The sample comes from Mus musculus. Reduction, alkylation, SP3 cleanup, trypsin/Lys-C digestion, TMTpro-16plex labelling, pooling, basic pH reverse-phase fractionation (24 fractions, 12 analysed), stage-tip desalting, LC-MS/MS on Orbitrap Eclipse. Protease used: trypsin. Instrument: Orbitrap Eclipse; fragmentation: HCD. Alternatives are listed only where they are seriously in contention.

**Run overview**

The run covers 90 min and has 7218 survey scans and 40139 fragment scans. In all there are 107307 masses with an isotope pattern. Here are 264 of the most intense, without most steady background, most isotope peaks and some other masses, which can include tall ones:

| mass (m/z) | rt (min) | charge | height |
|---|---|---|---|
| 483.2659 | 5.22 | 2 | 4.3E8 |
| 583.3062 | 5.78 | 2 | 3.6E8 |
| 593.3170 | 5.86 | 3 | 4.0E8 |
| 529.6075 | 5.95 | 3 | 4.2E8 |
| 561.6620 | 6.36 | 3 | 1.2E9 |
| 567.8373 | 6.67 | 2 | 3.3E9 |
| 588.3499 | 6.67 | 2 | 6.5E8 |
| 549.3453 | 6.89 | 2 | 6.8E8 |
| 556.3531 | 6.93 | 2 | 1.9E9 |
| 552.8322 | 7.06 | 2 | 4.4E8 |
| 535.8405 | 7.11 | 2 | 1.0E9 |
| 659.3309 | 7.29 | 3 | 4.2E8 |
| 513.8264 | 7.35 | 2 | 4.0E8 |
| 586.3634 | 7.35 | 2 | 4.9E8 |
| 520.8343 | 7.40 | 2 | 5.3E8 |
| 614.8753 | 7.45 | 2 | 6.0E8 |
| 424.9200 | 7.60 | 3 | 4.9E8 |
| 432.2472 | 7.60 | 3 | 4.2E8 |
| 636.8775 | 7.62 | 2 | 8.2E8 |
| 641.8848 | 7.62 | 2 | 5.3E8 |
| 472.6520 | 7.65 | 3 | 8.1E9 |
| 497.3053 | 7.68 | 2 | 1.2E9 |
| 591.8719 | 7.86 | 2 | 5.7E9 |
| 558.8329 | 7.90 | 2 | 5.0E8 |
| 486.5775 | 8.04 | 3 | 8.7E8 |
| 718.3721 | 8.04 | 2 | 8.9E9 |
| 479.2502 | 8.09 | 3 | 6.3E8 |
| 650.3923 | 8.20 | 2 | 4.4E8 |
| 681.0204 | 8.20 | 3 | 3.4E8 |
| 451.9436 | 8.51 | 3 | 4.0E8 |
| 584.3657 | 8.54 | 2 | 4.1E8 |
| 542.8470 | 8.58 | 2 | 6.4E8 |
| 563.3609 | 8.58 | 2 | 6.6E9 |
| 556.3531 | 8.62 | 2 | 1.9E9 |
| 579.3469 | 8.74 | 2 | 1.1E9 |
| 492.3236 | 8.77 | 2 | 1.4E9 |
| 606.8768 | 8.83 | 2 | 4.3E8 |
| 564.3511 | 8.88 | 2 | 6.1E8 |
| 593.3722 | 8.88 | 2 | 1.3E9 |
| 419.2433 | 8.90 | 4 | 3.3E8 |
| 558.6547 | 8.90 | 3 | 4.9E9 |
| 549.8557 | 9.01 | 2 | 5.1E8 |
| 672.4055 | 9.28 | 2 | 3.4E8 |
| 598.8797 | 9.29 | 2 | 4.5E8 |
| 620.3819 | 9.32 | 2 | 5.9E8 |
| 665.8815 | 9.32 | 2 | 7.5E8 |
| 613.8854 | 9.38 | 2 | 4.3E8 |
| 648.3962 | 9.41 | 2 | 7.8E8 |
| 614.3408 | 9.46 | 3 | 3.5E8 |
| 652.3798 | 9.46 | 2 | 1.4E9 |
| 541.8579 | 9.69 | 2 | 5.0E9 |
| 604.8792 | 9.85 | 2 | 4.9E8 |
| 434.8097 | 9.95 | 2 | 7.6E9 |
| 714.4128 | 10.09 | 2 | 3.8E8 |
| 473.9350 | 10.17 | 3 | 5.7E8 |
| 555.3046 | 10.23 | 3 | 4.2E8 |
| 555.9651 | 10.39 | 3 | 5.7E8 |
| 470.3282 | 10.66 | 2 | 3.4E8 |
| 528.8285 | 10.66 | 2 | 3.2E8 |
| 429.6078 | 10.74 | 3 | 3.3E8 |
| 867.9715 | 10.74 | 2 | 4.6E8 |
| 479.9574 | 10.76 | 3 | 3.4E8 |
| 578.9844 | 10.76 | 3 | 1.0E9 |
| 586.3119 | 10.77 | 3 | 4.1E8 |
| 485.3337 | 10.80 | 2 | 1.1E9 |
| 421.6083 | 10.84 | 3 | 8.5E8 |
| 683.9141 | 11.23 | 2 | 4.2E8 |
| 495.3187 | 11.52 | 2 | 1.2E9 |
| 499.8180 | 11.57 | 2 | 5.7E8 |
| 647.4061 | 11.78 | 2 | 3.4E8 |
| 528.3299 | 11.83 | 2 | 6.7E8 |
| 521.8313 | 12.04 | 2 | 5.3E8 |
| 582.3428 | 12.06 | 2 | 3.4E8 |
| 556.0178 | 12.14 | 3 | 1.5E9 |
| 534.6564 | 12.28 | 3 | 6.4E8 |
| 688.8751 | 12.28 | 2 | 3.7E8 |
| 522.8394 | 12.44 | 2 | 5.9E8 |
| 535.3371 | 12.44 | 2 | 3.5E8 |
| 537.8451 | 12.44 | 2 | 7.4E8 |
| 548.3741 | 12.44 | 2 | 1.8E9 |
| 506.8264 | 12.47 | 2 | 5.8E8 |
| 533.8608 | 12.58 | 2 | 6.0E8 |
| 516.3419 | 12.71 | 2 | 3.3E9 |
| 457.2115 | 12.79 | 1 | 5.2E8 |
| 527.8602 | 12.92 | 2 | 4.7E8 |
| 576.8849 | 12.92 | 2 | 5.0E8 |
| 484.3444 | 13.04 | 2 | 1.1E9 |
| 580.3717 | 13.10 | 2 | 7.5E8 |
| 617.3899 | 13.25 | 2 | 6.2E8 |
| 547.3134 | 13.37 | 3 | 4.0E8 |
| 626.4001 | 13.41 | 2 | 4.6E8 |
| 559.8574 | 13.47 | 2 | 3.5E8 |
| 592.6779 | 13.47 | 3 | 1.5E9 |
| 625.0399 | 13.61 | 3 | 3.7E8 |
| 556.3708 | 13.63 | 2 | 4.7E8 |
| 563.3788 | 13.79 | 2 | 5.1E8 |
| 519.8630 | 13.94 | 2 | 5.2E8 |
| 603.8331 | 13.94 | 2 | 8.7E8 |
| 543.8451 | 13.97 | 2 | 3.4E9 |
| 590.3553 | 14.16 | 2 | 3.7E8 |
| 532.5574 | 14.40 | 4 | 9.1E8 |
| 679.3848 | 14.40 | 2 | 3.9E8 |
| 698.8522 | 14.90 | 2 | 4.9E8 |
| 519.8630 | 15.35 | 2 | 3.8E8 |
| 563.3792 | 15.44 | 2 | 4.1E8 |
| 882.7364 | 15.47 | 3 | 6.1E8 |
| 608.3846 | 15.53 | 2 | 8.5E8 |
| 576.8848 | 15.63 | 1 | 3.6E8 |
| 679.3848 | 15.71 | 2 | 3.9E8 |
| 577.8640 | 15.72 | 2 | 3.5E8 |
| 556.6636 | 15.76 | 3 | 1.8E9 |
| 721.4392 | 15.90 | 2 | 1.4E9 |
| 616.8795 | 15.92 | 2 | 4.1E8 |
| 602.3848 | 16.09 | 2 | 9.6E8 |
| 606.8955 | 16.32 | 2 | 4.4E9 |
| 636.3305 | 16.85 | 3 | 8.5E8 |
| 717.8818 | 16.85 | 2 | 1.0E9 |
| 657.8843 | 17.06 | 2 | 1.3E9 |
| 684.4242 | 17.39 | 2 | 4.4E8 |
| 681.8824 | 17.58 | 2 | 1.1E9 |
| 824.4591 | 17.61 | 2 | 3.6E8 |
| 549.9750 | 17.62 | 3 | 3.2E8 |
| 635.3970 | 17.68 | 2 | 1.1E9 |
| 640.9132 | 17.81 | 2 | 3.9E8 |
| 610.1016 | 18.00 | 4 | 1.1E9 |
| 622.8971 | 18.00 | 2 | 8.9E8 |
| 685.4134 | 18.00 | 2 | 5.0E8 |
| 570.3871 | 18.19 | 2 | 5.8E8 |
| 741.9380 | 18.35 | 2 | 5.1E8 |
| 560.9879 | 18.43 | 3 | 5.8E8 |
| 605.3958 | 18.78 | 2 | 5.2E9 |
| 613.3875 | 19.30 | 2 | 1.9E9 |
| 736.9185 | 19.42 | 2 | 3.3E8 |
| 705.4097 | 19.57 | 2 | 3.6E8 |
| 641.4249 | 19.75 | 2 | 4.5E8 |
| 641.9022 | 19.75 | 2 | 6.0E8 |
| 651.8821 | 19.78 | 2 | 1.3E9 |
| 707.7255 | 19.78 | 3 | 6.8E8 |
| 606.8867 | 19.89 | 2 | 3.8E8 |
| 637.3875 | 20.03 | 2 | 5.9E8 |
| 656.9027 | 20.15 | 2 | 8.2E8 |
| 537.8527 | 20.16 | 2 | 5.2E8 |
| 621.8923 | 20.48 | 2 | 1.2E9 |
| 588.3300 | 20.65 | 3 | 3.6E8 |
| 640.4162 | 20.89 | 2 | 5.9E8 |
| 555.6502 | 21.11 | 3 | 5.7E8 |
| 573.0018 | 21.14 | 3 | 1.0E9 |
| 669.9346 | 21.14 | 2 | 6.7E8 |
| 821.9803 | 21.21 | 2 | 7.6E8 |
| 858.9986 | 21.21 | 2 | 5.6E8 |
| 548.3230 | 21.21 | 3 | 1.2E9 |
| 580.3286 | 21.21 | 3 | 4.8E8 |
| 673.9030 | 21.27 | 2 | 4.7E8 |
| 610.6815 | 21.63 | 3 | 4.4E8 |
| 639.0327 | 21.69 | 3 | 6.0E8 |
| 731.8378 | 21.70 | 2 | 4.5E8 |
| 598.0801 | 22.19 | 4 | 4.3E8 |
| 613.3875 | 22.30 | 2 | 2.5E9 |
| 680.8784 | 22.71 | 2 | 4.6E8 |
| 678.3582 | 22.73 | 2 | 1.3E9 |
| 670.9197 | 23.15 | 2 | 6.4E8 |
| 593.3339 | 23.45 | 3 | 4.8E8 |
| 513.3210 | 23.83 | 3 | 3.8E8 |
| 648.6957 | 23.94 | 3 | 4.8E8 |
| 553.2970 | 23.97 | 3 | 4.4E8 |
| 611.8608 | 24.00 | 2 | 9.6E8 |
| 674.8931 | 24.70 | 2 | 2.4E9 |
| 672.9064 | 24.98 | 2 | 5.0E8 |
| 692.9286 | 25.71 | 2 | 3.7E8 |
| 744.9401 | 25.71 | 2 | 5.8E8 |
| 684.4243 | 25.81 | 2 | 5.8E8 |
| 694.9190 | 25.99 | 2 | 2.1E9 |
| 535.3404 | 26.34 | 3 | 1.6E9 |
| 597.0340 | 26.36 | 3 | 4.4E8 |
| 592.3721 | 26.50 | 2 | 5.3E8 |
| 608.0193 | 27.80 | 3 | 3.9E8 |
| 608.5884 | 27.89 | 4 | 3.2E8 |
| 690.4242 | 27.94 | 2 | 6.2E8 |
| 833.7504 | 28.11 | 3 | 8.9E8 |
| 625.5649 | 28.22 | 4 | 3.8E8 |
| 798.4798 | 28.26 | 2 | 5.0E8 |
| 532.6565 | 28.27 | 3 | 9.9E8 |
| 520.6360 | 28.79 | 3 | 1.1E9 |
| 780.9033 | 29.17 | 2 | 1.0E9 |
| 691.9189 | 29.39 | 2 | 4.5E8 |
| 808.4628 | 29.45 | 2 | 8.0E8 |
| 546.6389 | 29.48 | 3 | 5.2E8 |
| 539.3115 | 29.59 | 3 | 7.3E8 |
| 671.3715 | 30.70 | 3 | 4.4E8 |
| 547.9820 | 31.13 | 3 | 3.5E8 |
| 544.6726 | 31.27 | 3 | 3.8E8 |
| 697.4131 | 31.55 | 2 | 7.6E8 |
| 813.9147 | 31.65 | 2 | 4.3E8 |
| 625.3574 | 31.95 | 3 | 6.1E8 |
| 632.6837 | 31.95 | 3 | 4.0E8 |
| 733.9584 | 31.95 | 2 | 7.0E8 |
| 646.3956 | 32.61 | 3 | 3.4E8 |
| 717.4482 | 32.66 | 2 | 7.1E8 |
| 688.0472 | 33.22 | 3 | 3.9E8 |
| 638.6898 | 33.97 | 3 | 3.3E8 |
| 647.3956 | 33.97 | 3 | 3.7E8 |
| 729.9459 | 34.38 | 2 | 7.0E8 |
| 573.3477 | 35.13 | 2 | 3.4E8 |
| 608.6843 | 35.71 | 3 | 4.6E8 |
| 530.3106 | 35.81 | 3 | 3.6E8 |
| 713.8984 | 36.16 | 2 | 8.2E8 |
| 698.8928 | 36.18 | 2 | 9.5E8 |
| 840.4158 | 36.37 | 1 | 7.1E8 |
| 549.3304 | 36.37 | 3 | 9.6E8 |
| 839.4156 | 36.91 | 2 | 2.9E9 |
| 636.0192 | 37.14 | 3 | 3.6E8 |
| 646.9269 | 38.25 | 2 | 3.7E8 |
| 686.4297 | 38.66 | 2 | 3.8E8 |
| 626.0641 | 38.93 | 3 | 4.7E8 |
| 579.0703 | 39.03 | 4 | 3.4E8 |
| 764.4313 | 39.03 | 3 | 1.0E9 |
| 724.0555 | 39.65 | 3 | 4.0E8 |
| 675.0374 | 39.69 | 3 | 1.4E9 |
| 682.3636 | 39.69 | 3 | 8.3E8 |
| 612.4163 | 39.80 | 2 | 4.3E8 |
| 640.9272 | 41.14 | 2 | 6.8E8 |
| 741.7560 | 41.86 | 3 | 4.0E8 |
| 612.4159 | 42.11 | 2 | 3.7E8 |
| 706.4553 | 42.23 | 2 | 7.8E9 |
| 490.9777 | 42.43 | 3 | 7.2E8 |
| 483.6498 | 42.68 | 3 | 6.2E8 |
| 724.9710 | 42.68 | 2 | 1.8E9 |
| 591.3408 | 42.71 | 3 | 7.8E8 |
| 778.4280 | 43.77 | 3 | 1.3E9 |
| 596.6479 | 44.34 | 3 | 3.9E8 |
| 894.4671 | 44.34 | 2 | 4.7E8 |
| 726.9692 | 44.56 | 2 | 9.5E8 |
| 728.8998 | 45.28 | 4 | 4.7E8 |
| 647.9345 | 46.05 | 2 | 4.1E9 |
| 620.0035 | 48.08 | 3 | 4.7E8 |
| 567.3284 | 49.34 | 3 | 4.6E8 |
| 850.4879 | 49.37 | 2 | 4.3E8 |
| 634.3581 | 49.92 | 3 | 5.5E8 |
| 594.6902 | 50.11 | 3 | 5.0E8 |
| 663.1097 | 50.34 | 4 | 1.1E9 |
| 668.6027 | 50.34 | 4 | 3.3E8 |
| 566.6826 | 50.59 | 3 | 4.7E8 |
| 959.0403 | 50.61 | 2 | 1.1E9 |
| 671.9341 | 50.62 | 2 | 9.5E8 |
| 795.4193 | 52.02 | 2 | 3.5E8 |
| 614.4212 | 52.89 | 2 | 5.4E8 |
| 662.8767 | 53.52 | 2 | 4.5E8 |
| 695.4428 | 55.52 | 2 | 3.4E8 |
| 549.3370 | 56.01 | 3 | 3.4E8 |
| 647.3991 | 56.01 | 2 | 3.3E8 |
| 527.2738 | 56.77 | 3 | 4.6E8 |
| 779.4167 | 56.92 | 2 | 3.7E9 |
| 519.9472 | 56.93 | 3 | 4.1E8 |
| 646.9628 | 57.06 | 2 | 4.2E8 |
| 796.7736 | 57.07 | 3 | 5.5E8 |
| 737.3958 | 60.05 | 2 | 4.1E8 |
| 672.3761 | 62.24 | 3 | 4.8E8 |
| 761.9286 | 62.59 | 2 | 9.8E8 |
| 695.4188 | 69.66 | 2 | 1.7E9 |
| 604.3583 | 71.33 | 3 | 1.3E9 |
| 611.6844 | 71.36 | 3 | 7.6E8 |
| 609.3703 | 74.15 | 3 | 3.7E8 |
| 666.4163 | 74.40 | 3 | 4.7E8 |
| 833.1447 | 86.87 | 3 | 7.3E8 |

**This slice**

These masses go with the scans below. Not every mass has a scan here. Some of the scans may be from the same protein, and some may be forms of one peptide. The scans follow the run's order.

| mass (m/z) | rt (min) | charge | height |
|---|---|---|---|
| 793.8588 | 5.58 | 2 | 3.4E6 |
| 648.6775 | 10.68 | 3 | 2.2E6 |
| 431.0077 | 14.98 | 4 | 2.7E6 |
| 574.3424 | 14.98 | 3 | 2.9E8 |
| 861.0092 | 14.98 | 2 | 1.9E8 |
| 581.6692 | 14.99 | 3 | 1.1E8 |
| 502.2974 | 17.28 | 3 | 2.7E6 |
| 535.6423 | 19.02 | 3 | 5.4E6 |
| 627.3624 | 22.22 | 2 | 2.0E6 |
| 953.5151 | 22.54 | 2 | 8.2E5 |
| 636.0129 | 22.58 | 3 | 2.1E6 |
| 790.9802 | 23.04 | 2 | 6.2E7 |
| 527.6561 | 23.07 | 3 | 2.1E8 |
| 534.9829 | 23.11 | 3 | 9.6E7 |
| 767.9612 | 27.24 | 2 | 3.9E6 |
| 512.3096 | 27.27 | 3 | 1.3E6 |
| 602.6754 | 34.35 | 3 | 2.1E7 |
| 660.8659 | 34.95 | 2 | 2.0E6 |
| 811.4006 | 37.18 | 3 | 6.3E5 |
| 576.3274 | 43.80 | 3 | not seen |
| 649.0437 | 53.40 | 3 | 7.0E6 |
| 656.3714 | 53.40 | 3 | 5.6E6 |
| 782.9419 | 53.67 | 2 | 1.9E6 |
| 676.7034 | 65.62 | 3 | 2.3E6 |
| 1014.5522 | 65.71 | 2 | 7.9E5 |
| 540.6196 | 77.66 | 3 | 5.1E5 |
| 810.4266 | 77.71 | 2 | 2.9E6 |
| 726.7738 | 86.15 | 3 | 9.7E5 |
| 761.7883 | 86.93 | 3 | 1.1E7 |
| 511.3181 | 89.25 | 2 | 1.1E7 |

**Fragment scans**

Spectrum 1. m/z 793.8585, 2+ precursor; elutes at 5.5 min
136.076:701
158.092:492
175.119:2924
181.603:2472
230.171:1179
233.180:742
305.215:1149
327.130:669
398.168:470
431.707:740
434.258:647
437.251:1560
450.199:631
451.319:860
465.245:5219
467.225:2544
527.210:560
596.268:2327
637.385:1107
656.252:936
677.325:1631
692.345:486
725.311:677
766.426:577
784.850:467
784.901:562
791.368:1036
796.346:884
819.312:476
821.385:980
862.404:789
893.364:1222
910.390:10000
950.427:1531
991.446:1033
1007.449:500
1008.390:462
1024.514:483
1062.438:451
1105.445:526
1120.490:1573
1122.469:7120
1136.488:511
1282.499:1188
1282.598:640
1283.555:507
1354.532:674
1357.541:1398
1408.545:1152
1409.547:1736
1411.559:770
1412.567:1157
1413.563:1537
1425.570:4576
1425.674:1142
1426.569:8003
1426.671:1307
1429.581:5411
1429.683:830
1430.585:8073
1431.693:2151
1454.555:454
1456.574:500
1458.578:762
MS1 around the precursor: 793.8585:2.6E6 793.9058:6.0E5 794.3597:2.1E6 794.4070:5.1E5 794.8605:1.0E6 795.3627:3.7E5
Rank 1: [TMTpro]-C[Carbamidomethyl]PDNAEEYER
Match confidence: 0.99
From: Cytoplasmic FMR1-interacting protein 1 (Cyfip1, Q7TMB8)
What each peak is:
mz,ion
910.390,y7
1122.469,y9
465.245,b1
175.119,y1
467.225,y3
596.268,y4
677.325,b3
1120.490,b7
437.251,a1
893.364,y7-NH3
305.215,intact tag
791.368,b4
991.446,b6
656.252,int. PDNAEE
796.346,y6
862.404,b5
136.076,imm(Y)
725.311,y5
327.130,int. PDN
450.199,y3-NH3
527.210,int. PDNAE
1105.445,y9-NH3
1283.555,b8
158.092,y1-NH3
398.168,int. PDNA
784.850,precursor-H2O^2
1008.390,y8-NH3

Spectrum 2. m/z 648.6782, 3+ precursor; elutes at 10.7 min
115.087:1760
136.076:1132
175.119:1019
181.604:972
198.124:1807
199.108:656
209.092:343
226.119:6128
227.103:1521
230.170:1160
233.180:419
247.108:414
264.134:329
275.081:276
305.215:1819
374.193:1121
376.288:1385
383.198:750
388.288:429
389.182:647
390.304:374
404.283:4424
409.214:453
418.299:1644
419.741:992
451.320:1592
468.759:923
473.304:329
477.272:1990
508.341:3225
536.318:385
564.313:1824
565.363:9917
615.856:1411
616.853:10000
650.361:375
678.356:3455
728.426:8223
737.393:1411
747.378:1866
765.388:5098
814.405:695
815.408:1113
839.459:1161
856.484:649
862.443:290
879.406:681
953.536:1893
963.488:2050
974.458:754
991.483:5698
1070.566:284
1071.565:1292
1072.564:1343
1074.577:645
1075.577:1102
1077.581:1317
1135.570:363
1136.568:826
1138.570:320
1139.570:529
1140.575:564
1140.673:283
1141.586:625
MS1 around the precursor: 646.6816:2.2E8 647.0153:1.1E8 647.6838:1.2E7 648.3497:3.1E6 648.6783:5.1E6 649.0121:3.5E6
Rank 1: [TMTpro]-VC[Carbamidomethyl]NSPEPQYGGK[TMTpro]
Match confidence: 0.99
From: Thrombospondin-2 (Thbs2, Q03350)
What each peak is:
mz,ion
565.363,y3
728.426,y4
226.119,int. PQ
991.483,b6
765.388,b4
404.283,b1
678.356,b3
508.341,y2
963.488,a6
477.272,y6^2
953.536,y6
747.378,b4-H2O
564.313,b2
305.215,intact tag
198.124,int. PQ-CO
451.320,y1
227.103,int. PE
737.393,a4
376.288,a1
839.459,y5-NH3
136.076,imm(Y)
468.759,y6-NH3^2
974.458,b6-NH3
199.108,int. PE-CO
856.484,y5
389.182,int. PQY
536.318,a2
650.361,a3
209.092,int. PE-H2O
862.443,b5
275.081,int. C[Carbamidomethyl]N

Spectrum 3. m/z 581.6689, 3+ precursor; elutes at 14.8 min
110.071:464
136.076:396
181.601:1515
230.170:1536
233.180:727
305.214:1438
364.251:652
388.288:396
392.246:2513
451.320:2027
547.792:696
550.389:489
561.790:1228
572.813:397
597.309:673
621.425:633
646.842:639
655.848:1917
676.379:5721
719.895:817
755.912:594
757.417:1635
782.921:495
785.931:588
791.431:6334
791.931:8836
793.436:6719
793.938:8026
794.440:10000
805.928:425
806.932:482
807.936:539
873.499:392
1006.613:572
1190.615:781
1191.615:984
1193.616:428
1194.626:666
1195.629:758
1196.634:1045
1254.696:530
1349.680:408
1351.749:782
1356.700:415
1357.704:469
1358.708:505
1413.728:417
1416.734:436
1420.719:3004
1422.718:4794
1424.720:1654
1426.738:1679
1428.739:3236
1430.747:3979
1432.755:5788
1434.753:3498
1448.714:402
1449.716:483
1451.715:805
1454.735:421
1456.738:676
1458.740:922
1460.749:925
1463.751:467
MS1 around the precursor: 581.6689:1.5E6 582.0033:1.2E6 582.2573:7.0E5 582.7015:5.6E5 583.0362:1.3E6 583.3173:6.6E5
Rank 1: [TMTpro]-SPPGQVTEAVK[TMTpro] plus a sodium ion in place of a proton (+21.982 Da), site not determined
Match confidence: 0.40
From: Aldo-keto reductase family 1 member B1 (Akr1b1, P45376), if the peptide is right
What each peak is:
mz,ion
676.379,y10^2
392.246,b1
451.320,y1
305.214,intact tag
1351.749,y10
364.251,a1
621.425,y3
1254.696,y9
550.389,y2
1193.616,b9
873.499,y5

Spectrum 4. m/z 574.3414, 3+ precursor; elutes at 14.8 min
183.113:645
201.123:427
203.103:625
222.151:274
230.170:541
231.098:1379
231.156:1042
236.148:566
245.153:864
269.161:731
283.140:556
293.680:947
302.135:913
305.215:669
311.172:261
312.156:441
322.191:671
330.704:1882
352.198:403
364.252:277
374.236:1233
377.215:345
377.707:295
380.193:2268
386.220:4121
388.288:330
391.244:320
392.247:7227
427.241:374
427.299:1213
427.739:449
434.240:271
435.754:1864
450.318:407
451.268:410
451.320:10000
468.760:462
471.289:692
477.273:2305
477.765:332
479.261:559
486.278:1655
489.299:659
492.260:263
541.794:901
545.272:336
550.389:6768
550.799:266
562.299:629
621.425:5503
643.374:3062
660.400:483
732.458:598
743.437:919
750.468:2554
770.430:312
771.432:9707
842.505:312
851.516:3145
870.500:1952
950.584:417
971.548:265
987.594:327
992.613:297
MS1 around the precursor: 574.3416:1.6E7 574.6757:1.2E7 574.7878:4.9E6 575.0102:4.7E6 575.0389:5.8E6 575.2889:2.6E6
Rank 1: [TMTpro]-SPPGQVTEAVK[TMTpro]
Match confidence: 0.99
From: Aldo-keto reductase family 1 member B1 (Akr1b1, P45376)
What each peak is:
mz,ion
451.320,y1
771.432,b5
392.247,b1
550.389,y2
621.425,y3
851.516,y5
643.374,b4
750.468,y4
380.193,int. PPGQ
870.500,b6
231.098,int. TE
743.437,a5
302.135,int. TEA
471.289,b2-H2O
305.215,intact tag
489.299,b2
183.113,int. VT-H2O
203.103,int. TE-CO
732.458,y4-H2O
479.261,int. PPGQV
283.140,int. PGQ
201.123,int. VT
950.584,y6
842.505,a6
364.252,a1
971.548,b7

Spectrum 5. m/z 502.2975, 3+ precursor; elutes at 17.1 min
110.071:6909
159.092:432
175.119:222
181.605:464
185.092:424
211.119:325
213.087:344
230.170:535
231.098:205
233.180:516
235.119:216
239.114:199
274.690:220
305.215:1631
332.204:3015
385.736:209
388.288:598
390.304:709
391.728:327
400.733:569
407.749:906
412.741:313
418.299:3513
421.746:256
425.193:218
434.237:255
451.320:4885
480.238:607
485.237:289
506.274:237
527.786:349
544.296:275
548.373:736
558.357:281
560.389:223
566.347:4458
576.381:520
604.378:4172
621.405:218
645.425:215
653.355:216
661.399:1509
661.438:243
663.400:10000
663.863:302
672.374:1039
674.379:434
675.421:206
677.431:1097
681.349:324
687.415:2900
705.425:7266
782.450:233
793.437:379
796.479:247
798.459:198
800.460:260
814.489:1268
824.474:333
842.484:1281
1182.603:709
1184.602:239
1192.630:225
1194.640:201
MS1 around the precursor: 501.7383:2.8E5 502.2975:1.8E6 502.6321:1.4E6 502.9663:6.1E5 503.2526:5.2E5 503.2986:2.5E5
Rank 1: [TMTpro]-LTWHDPK[TMTpro]
Match confidence: 0.60
Alternatives: [TMTpro]-TLWHDPK[TMTpro], 0.15
Two adjacent residues could be the other way round.
What each peak is, taking the likeliest candidate:
mz,ion
663.400,y3
705.425,b3
110.071,imm(H)
451.320,y1
418.299,b1
332.204,y3^2
687.415,b3-H2O
305.215,intact tag
842.484,b4
814.489,a4
677.431,a3
548.373,y2
390.304,a1
400.733,y4^2
159.092,imm(W)
185.092,int. DP-CO
527.786,b6^2
213.087,int. DP
824.474,b4-H2O
391.728,y4-H2O^2
412.741,b4-H2O^2
544.296,y6^2
800.460,y4
421.746,b4^2
782.450,y4-H2O
274.690,y2^2
425.193,int. TWH

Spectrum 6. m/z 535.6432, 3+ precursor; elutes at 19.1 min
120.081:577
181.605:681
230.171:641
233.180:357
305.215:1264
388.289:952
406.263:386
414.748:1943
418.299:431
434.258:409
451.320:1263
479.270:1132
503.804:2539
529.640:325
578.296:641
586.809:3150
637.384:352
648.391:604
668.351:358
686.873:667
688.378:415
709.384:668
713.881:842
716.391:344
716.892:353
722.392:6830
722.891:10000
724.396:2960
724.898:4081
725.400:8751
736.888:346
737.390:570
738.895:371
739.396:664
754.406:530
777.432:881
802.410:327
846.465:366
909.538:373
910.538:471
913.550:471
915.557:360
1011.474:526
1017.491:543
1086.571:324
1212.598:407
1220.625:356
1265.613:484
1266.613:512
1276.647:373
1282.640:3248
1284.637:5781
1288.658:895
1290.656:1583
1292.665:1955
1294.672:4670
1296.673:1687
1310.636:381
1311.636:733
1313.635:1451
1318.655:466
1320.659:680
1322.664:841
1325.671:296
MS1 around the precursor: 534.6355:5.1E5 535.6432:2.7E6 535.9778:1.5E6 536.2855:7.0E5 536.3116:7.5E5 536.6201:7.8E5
Rank 1: no peptide assigned

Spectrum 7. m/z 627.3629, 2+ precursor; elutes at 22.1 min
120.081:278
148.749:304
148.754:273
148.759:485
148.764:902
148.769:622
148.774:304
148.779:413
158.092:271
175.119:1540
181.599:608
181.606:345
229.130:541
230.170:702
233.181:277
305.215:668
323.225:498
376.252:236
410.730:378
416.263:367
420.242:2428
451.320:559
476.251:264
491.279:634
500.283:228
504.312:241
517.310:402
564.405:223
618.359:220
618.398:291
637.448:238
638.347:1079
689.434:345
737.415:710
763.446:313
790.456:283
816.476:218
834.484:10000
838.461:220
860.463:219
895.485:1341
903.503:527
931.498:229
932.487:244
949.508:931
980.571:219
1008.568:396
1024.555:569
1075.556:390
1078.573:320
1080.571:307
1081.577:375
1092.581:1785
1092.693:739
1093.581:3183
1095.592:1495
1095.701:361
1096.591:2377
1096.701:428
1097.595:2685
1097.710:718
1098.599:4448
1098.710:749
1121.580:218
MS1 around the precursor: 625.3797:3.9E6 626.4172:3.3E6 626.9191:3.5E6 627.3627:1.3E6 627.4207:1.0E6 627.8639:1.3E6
Rank 1: [TMTpro]-N[Deamidated]AFVTGIAR
Match confidence: 0.99
From: Cytoplasmic FMR1-interacting protein 1 (Cyfip1, Q7TMB8) (or a close relative)
What each peak is:
mz,ion
834.484,y8
420.242,b1
175.119,y1
895.485,b6
638.347,b3
737.415,b4
305.215,intact tag
491.279,b2
229.130,y2-NH3
517.310,y5
1008.568,b7
416.263,y4
763.446,y7
120.081,imm(F)
158.092,y1-NH3
500.283,y5-NH3
618.359,precursor-H2O^2
838.461,b5
980.571,a7
816.476,y8-H2O

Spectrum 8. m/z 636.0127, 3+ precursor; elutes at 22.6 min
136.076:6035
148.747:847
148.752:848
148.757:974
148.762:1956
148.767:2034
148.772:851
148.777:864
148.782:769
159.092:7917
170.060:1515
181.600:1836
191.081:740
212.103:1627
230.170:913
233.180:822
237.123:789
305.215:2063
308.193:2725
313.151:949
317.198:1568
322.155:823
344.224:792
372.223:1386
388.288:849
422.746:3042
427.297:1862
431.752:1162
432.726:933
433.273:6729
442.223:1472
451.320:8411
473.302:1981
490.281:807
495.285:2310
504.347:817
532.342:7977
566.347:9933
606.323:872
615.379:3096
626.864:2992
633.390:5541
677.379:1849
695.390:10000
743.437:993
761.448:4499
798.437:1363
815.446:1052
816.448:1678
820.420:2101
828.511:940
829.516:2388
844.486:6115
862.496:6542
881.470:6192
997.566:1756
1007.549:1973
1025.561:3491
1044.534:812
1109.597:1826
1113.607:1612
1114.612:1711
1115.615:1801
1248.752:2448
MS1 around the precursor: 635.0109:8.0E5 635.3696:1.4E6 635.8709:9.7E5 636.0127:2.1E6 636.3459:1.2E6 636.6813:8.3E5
Rank 1: [TMTpro]-QVTQTYWEDK[TMTpro]
Match confidence: 0.99
From: Thrombospondin-2 (Thbs2, Q03350)
What each peak is:
mz,ion
695.390,y3
566.347,y2
451.320,y1
532.342,b2
159.092,imm(W)
433.273,b1
862.496,b5
881.470,y4
844.486,b5-H2O
136.076,imm(Y)
633.390,b3
761.448,b4
1025.561,b6
615.379,b3-H2O
305.215,intact tag
1007.549,b6-H2O
677.379,y3-H2O
997.566,a6
743.437,b4-H2O
432.726,y4-NH3^2
504.347,a2
1044.534,y5

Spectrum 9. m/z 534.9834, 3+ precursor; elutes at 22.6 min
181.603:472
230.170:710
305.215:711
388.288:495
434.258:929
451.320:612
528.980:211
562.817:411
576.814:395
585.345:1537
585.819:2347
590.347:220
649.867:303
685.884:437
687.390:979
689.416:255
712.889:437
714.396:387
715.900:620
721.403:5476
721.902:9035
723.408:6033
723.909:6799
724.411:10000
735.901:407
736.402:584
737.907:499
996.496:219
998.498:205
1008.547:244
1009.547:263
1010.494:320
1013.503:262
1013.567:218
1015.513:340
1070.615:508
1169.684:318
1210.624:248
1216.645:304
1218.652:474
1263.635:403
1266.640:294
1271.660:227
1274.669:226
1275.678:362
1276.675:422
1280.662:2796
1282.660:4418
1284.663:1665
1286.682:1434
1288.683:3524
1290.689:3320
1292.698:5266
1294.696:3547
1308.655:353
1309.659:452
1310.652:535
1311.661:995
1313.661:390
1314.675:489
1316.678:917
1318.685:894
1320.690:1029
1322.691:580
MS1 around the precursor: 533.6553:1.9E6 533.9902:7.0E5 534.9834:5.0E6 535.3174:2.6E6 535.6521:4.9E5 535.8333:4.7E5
Rank 1: no confident match

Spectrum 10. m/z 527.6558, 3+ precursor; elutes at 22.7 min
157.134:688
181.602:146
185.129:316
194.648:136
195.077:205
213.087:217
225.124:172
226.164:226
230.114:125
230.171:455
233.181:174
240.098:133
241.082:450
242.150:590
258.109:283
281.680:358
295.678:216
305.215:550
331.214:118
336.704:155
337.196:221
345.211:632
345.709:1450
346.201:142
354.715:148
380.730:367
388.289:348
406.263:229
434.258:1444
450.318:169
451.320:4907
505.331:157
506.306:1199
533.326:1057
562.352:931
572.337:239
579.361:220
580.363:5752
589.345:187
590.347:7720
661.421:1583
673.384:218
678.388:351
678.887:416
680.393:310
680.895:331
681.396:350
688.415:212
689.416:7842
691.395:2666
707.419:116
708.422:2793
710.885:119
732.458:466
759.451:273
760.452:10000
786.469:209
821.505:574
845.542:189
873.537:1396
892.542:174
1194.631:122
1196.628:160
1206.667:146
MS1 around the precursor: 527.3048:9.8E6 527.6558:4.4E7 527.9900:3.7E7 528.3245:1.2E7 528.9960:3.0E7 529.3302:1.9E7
Rank 1: [TMTpro]-EVGVALQEK[TMTpro]
Match confidence: 0.99
From: Aldo-keto reductase family 1 member B1 (Akr1b1, P45376)
What each peak is:
mz,ion
760.452,b5
689.416,b4
590.347,b3
580.363,y2
451.320,y1
708.422,y3
691.395,y3-NH3
661.421,a4
345.709,y3-H2O^2
434.258,b1
873.537,b6
533.326,b2
562.352,a3
157.134,int. AL-CO
242.150,int. LQ
821.505,y4
305.215,intact tag
732.458,a5
281.680,y2-H2O^2
185.129,int. AL
258.109,int. QE
572.337,b3-H2O
406.263,a1
226.164,y1^2
845.542,a6
892.542,y5
505.331,a2
354.715,y3^2
346.201,y3-NH3^2
240.098,int. QE-H2O
230.114,int. QE-CO

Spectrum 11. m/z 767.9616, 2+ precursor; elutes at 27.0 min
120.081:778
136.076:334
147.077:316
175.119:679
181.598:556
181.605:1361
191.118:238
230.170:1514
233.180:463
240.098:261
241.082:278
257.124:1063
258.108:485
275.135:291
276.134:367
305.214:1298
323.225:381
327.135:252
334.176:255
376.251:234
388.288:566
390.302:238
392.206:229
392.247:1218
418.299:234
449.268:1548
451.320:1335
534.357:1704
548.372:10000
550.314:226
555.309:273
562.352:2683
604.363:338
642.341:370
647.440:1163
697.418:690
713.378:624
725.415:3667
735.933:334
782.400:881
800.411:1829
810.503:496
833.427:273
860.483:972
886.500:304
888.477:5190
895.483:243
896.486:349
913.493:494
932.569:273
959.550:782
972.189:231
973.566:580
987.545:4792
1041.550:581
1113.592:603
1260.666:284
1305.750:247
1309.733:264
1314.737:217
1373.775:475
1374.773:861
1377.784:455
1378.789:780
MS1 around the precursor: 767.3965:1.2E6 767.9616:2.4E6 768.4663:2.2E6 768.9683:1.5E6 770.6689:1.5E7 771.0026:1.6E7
Rank 1: [TMTpro]-SGIYYVPK[TMTpro]
Match confidence: 0.99
From: Ras association (RalGDS/AF-6) and pleckstrin homology domains 1 (Raph1, F2Z3U3)
What each peak is:
mz,ion
548.372,y2
888.477,b5
987.545,b6
725.415,b4
562.352,b3
534.357,a3
449.268,b2
451.320,y1
305.214,intact tag
392.247,b1
647.440,y3
860.483,a5
959.550,a6
697.418,a4
973.566,y5
810.503,y4
136.076,imm(Y)
334.176,int. GIY
327.135,int. YY

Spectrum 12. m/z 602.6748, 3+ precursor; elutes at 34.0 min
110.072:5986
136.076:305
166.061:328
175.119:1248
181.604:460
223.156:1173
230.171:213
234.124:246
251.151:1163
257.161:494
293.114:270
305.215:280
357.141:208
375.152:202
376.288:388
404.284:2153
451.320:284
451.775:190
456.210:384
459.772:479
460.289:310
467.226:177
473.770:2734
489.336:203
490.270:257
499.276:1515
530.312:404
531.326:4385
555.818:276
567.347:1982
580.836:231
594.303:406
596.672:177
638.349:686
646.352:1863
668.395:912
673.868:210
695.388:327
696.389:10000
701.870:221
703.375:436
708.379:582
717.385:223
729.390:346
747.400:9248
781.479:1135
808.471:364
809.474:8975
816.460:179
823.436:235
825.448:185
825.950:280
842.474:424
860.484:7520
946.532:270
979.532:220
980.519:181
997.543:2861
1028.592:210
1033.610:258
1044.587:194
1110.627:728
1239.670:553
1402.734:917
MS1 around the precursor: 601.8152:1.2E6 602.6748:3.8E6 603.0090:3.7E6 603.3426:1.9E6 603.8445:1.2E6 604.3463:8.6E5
Rank 1: [TMTpro]-VYEIHITDASVVR
Match confidence: 0.99
From: WD repeat-containing protein 70 (Wdr70, Q3TWF6)
What each peak is:
mz,ion
696.389,b3
747.400,y7
809.474,b4
860.484,y8
110.072,imm(H)
531.326,y5
997.543,y9
473.770,b5^2
404.284,b1
567.347,b2
646.352,y6
499.276,y9^2
175.119,y1
223.156,int. IH-CO
251.151,int. IH
781.479,a4
1402.734,y12
668.395,a3
1110.627,y10
638.349,b8^2
708.379,b10-H2O^2
1239.670,y11
257.161,y2-NH3
842.474,y8-H2O
530.312,b6^2
376.288,a1
729.390,y7-H2O
460.289,y4
136.076,imm(Y)
305.215,intact tag
555.818,y10^2
293.114,int. YE
946.532,b5
490.270,y9-H2O^2
580.836,b7^2
717.385,b10^2
701.870,y12^2
979.532,y9-H2O
673.868,b9^2
375.152,int. TDAS
980.519,y9-NH3
816.460,b12^2
596.672,precursor-H2O^3
467.226,int. HITD

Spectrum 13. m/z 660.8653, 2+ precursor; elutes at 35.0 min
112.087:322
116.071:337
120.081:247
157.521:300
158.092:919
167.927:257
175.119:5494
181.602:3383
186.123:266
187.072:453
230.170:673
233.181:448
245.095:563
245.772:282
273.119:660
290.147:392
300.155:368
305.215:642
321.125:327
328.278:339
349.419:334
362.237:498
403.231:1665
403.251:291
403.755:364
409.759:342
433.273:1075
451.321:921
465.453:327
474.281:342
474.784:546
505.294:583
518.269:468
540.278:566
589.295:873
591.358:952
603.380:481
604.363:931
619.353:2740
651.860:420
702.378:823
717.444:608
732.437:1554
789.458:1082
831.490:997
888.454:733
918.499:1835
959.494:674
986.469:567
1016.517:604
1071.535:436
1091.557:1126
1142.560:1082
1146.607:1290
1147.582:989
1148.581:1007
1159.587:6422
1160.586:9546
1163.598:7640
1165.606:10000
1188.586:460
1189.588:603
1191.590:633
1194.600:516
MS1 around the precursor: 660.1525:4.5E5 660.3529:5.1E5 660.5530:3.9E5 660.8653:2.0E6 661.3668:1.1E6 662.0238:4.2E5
Rank 1: [TMTpro]-GAWLGELDR
Match confidence: 0.99
From: Ras association (RalGDS/AF-6) and pleckstrin homology domains 1 (Raph1, F2Z3U3)
What each peak is:
mz,ion
175.119,y1
619.353,b3
918.499,b6
403.231,y3
732.437,b4
1146.607,b8
789.458,b5
433.273,b2
591.358,a3
158.092,y1-NH3
589.295,y5
702.378,y6
888.454,y7
959.494,y8
273.119,y2-NH3
305.215,intact tag
362.237,b1
651.860,precursor-H2O^2
290.147,y2
300.155,int. LGE
112.087,imm(R-NH3)

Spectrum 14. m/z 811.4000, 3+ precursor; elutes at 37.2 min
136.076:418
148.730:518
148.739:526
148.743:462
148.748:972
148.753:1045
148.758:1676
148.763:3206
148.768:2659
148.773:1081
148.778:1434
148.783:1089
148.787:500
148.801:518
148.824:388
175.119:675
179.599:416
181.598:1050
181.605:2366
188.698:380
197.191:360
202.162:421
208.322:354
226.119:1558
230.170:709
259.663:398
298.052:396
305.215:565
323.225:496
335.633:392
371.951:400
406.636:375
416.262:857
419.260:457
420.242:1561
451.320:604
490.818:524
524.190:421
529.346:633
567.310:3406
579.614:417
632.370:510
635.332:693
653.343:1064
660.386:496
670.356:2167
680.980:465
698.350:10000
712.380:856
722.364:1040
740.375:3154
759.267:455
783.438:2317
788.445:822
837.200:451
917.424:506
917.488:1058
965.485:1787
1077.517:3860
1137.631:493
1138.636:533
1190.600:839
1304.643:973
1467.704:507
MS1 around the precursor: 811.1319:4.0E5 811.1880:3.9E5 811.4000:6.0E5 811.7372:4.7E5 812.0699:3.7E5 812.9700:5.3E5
Rank 1: [TMTpro]-SSSSSPQYNIC[Carbamidomethyl]EQMIQIR
Match confidence: 0.99
From: Cytoplasmic FMR1-interacting protein 1 (Cyfip1, Q7TMB8)
What each peak is:
mz,ion
1077.517,y8
740.375,b5
965.485,b7
653.343,b4
917.488,y7
722.364,b5-H2O
1304.643,y10
416.262,y3
712.380,a5
1190.600,y9
788.445,y6
635.332,b4-H2O
175.119,y1
529.346,y4
305.215,intact tag
1467.704,y11
660.386,y5
136.076,imm(Y)

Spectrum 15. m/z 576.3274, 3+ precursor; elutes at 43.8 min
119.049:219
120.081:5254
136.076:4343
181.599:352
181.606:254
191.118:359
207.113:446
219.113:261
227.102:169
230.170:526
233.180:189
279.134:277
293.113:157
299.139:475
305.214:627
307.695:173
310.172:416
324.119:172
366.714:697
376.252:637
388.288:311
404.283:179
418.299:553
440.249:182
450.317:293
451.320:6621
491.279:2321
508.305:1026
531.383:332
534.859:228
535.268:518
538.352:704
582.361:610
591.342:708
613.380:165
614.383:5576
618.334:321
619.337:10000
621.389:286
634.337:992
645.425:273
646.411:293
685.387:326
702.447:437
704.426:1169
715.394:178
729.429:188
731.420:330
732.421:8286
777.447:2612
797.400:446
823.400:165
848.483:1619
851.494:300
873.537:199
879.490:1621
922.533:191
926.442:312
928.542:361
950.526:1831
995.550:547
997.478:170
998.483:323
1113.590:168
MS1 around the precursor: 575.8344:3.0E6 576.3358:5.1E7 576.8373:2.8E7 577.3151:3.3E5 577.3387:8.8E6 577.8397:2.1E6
Rank 1: [TMTpro]-ADQIFAYYK[TMTpro]
Match confidence: 0.99
From: Cytoplasmic FMR1-interacting protein 1 (Cyfip1, Q7TMB8) (or a close relative)
What each peak is:
mz,ion
619.337,b3
732.421,b4
451.320,y1
614.383,y2
120.081,imm(F)
136.076,imm(Y)
777.447,y3
491.279,b2
950.526,b6
879.490,b5
848.483,y4
704.426,a4
591.342,a3
376.252,b1
305.214,intact tag
995.550,y5
191.118,int. FA-CO
851.494,a5
219.113,int. FA
922.533,a6
715.394,b4-NH3
307.695,y2^2
1113.590,b7

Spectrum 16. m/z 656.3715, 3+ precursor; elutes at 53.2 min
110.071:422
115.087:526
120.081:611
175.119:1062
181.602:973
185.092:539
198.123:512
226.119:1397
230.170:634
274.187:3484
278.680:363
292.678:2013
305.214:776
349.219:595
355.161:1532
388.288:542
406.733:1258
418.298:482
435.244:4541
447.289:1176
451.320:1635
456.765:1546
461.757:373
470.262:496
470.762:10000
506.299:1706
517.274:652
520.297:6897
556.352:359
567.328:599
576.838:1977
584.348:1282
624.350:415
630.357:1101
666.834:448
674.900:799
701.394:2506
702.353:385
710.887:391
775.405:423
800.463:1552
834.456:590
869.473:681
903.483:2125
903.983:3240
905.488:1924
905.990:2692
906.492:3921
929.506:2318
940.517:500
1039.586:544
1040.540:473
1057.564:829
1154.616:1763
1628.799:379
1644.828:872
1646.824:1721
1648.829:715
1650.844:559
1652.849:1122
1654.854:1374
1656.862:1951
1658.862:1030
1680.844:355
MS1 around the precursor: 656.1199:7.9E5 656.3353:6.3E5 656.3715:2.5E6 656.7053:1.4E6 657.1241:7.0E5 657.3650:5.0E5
Rank 1: unknown

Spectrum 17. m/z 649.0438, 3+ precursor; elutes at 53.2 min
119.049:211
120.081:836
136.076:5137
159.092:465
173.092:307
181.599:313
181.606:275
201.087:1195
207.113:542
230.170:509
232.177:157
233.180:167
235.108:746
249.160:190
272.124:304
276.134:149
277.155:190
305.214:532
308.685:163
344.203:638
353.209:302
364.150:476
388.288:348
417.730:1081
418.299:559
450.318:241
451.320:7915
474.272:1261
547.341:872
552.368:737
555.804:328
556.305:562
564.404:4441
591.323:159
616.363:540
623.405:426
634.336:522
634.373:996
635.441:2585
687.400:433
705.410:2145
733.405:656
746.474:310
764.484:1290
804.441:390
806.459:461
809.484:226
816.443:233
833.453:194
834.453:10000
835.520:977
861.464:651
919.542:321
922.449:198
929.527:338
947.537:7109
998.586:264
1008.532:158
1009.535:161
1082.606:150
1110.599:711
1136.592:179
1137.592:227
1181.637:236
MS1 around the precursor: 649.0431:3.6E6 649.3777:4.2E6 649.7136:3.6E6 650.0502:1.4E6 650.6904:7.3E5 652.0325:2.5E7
Rank 1: [TMTpro]-LESAELYAEAIK[TMTpro]
Match confidence: 0.99
From: Large ribosomal subunit protein mL40 (Mrpl40, Q9Z2Q5)
What each peak is:
mz,ion
834.453,b5
451.320,y1
947.537,b6
136.076,imm(Y)
564.404,y2
635.441,y3
705.410,b4
764.484,y4
201.087,int. AE
634.373,b3
835.520,y5
547.341,b2
235.108,int. YA
1110.599,b7
418.299,b1
207.113,int. YA-CO
616.363,b3-H2O
305.214,intact tag
364.150,int. YAE
806.459,a5
687.400,b4-H2O
929.527,b6-H2O
919.542,a6
746.474,y4-H2O
173.092,int. AE-CO
272.124,int. AEA
998.586,y6
1181.637,b8
816.443,b5-H2O
277.155,int. LY
249.160,int. LY-CO
1082.606,a7

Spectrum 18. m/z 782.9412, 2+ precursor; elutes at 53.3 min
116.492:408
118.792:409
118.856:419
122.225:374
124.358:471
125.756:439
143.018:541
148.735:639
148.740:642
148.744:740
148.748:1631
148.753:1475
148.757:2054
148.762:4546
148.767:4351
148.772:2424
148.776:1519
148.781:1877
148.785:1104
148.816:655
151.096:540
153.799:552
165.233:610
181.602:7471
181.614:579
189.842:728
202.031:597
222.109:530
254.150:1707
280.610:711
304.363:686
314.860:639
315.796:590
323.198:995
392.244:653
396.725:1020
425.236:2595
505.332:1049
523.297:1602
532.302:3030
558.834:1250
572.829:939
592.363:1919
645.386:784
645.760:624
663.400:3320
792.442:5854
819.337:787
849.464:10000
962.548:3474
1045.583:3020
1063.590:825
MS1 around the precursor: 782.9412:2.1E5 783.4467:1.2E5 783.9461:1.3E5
Rank 1: [TMTpro]-SISAEGLTVSSLP
Match confidence: 0.99
From: Intraflagellar transport protein 25 homolog (Ift25, Q9D6H2)
What each peak is:
mz,ion
849.464,b6
792.442,b5
962.548,b7
663.400,b4
1045.583,b8-H2O
592.363,b3
505.332,b2
1063.590,b8
645.386,b4-H2O
392.244,b1

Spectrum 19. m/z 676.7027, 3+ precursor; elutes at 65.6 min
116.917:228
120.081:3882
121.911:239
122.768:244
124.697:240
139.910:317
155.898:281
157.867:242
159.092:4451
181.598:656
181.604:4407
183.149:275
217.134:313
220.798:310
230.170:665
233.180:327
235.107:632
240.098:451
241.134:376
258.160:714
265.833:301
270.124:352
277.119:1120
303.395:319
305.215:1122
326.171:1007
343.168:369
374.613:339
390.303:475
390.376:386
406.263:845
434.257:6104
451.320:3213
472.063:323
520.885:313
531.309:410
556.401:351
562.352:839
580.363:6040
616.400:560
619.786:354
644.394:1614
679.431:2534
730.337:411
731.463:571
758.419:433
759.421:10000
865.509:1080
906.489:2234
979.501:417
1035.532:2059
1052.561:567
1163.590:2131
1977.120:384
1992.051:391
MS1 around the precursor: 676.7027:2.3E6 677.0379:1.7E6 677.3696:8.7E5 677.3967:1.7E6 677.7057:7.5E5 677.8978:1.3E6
Rank 1: [TMTpro]-EPLDFEQWVEK[TMTpro]
Match confidence: 0.99
From: Intraflagellar transport protein 25 homolog (Ift25, Q9D6H2)
What each peak is:
mz,ion
759.421,b4
434.257,b1
580.363,y2
159.092,imm(W)
120.081,imm(F)
451.320,y1
679.431,y3
906.489,b5
1163.590,b7
1035.532,b6
644.394,b3
305.215,intact tag
277.119,int. FE
865.509,y4
326.171,int. PLD
406.263,a1
562.352,y2-H2O
616.400,a3
730.337,int. PLDFEQ
531.309,b2

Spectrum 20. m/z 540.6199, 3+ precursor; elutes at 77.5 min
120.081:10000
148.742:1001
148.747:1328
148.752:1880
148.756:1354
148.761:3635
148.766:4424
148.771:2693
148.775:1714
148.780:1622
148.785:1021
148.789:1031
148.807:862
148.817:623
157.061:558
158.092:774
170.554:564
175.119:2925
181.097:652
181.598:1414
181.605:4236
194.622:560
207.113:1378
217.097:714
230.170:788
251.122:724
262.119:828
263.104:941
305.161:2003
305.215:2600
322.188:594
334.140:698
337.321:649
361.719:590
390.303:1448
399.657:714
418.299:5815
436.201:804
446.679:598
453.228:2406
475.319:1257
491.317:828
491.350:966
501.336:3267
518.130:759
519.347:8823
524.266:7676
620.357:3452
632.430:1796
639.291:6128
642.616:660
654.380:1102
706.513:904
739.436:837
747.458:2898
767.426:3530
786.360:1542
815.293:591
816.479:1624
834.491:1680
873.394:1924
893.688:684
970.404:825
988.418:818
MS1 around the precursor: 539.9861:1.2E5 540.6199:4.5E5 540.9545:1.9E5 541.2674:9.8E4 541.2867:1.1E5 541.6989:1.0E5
Rank 1: [TMTpro]-LTLDSFDAMFR
Match confidence: 0.99
From: Cytoplasmic FMR1-interacting protein 1 (Cyfip1, Q7TMB8)
What each peak is:
mz,ion
120.081,imm(F)
519.347,b2
524.266,y4
639.291,y5
418.299,b1
501.336,b2-H2O
175.119,y1
747.458,b4
305.215,intact tag
453.228,y3
305.161,y2-NH3
873.394,y7
632.430,b3
834.491,b5
816.479,b5-H2O
786.360,y6
390.303,a1
491.350,a2
263.104,int. FD
970.404,y8-H2O
988.418,y8
436.201,y3-NH3
158.092,y1-NH3
334.140,int. FDA
322.188,y2

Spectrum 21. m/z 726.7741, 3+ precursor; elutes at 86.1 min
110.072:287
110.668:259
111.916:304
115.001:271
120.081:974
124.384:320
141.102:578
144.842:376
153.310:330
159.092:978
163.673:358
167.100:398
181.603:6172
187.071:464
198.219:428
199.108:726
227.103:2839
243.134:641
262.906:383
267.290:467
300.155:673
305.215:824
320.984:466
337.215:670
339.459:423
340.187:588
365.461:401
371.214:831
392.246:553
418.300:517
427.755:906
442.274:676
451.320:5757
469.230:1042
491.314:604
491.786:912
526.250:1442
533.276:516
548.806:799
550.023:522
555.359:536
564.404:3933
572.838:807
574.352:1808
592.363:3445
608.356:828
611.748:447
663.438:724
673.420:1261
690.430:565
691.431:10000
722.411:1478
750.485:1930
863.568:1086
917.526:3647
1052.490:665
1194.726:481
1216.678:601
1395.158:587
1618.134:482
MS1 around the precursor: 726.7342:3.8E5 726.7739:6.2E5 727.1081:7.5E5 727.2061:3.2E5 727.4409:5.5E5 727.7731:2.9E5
Rank 1: [TMTpro]-SVTVPEIEGVLWLK[TMTpro]
Match confidence: 0.99
From: Ras association (RalGDS/AF-6) and pleckstrin homology domains 1 (Raph1, F2Z3U3)
What each peak is:
mz,ion
691.431,b4
451.320,y1
564.404,y2
917.526,b6
592.363,b3
227.103,int. PE
750.485,y3
574.352,b3-H2O
526.250,int. PEIEG
673.420,b4-H2O
863.568,y4
469.230,int. PEIE
159.092,imm(W)
305.215,intact tag
199.108,int. PE-CO
663.438,a4
300.155,int. IEG
243.134,int. EI
491.314,b2
1216.678,b9
340.187,int. PEI
392.246,b1
187.071,int. EG

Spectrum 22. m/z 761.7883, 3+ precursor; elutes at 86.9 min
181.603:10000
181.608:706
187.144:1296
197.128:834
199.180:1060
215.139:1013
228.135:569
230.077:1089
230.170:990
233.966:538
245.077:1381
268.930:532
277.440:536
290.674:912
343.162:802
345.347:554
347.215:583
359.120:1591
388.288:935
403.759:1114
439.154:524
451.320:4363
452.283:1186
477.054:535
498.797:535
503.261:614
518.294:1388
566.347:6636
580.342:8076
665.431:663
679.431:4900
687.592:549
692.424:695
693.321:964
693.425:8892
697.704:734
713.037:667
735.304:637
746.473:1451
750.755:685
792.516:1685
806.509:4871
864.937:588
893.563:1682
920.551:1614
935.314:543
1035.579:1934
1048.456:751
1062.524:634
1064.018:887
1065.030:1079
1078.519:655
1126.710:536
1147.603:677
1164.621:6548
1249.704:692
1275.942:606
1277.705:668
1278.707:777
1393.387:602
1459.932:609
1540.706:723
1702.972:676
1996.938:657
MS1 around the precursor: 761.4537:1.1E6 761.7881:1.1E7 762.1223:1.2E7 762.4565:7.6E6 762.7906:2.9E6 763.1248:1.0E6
Rank 1: [TMTpro]-FQILNDEIITILDK[TMTpro]
Match confidence: 0.99
From: Cytoplasmic FMR1-interacting protein 1 (Cyfip1, Q7TMB8)
What each peak is:
mz,ion
693.425,b3
580.342,b2
566.347,y2
1164.621,b7
679.431,y3
806.509,b4
451.320,y1
1035.579,b6
792.516,y4
893.563,y5
920.551,b5
359.120,int. NDE
245.077,int. DE
187.144,int. IT-CO
452.283,b1
230.077,int. ND
215.139,int. IT
197.128,int. IT-H2O
343.162,int. LND
1278.707,b8 iso1
1249.704,a8
1147.603,b7-NH3
1277.705,b8
665.431,a3
228.135,int. LN

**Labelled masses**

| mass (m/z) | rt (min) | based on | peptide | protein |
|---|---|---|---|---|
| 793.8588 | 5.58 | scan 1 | [TMTpro]-C[Carbamidomethyl]PDNAEEYER | Cyfip1 |
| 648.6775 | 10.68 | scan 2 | [TMTpro]-VC[Carbamidomethyl]NSPEPQYGGK[TMTpro] | Thbs2 |
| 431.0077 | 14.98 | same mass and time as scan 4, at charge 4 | [TMTpro]-SPPGQVTEAVK[TMTpro] | Akr1b1 |
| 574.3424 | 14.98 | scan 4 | [TMTpro]-SPPGQVTEAVK[TMTpro] | Akr1b1 |
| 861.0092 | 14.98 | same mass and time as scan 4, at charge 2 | [TMTpro]-SPPGQVTEAVK[TMTpro] | Akr1b1 |
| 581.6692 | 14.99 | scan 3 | [TMTpro]-SPPGQVTEAVK[TMTpro] + a sodium ion in place of a proton (+21.982 Da) (site open) (only a guess) | Akr1b1, if the peptide is right |
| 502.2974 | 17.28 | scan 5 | [TMTpro]-LTWHDPK[TMTpro] (uncertain) | - |
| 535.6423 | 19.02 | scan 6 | unassigned | - |
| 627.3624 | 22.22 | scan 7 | [TMTpro]-N[Deamidated]AFVTGIAR | Cyfip1 (or a close relative) |
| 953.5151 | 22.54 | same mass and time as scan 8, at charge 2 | [TMTpro]-QVTQTYWEDK[TMTpro] | Thbs2 |
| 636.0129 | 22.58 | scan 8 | [TMTpro]-QVTQTYWEDK[TMTpro] | Thbs2 |
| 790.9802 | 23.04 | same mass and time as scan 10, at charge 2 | [TMTpro]-EVGVALQEK[TMTpro] | Akr1b1 |
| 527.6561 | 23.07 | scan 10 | [TMTpro]-EVGVALQEK[TMTpro] | Akr1b1 |
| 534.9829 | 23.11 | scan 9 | unassigned | - |
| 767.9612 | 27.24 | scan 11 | [TMTpro]-SGIYYVPK[TMTpro] | Raph1 |
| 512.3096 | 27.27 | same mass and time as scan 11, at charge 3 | [TMTpro]-SGIYYVPK[TMTpro] | Raph1 |
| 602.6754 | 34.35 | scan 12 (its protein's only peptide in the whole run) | [TMTpro]-VYEIHITDASVVR | Wdr70 (rests on one peptide) |
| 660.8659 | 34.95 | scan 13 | [TMTpro]-GAWLGELDR | Raph1 |
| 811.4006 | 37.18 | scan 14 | [TMTpro]-SSSSSPQYNIC[Carbamidomethyl]EQMIQIR | Cyfip1 |
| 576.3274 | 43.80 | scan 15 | [TMTpro]-ADQIFAYYK[TMTpro] | Cyfip1 (or a close relative) |
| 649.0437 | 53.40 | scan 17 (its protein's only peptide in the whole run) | [TMTpro]-LESAELYAEAIK[TMTpro] | Mrpl40 (rests on one peptide) |
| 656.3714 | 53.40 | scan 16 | unassigned | - |
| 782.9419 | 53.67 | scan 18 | [TMTpro]-SISAEGLTVSSLP | Ift25 |
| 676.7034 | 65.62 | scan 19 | [TMTpro]-EPLDFEQWVEK[TMTpro] | Ift25 |
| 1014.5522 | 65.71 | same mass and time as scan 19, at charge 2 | [TMTpro]-EPLDFEQWVEK[TMTpro] | Ift25 |
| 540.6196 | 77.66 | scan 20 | [TMTpro]-LTLDSFDAMFR | Cyfip1 |
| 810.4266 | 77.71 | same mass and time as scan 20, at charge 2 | [TMTpro]-LTLDSFDAMFR | Cyfip1 |
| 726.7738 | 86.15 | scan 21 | [TMTpro]-SVTVPEIEGVLWLK[TMTpro] | Raph1 |
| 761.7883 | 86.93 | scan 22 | [TMTpro]-FQILNDEIITILDK[TMTpro] | Cyfip1 |
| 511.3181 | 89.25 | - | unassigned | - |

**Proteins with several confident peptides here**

- Scans 1, 7, 14, 15, 20 and 22: 6 peptides of Cytoplasmic FMR1-interacting protein 1 (Cyfip1, Q7TMB8). These scans cover residues 50-58, 336-353, 428-437, 707-715, 816-826 and 1211-1224 of its 1253 residues. 2 of the peptides could also come from a close relative.
- Scans 2 and 8: 2 peptides of Thrombospondin-2 (Thbs2, Q03350). These scans cover residues 520-531 and 1044-1053 of its 1172 residues.
- Scans 4 and 10: 2 peptides of Aldo-keto reductase family 1 member B1 (Akr1b1, P45376). These scans cover residues 23-33 and 54-62 of its 316 residues. Scan 3 may belong here too.
- Scans 11, 13 and 21: 3 peptides of Ras association (RalGDS/AF-6) and pleckstrin homology domains 1 (Raph1, F2Z3U3). These scans cover residues 29-37, 394-407 and 424-431 of its 1266 residues.
- Scans 18 and 19: 2 peptides of Intraflagellar transport protein 25 homolog (Ift25, Q9D6H2). These scans cover residues 81-91 and 131-143 of its 143 residues.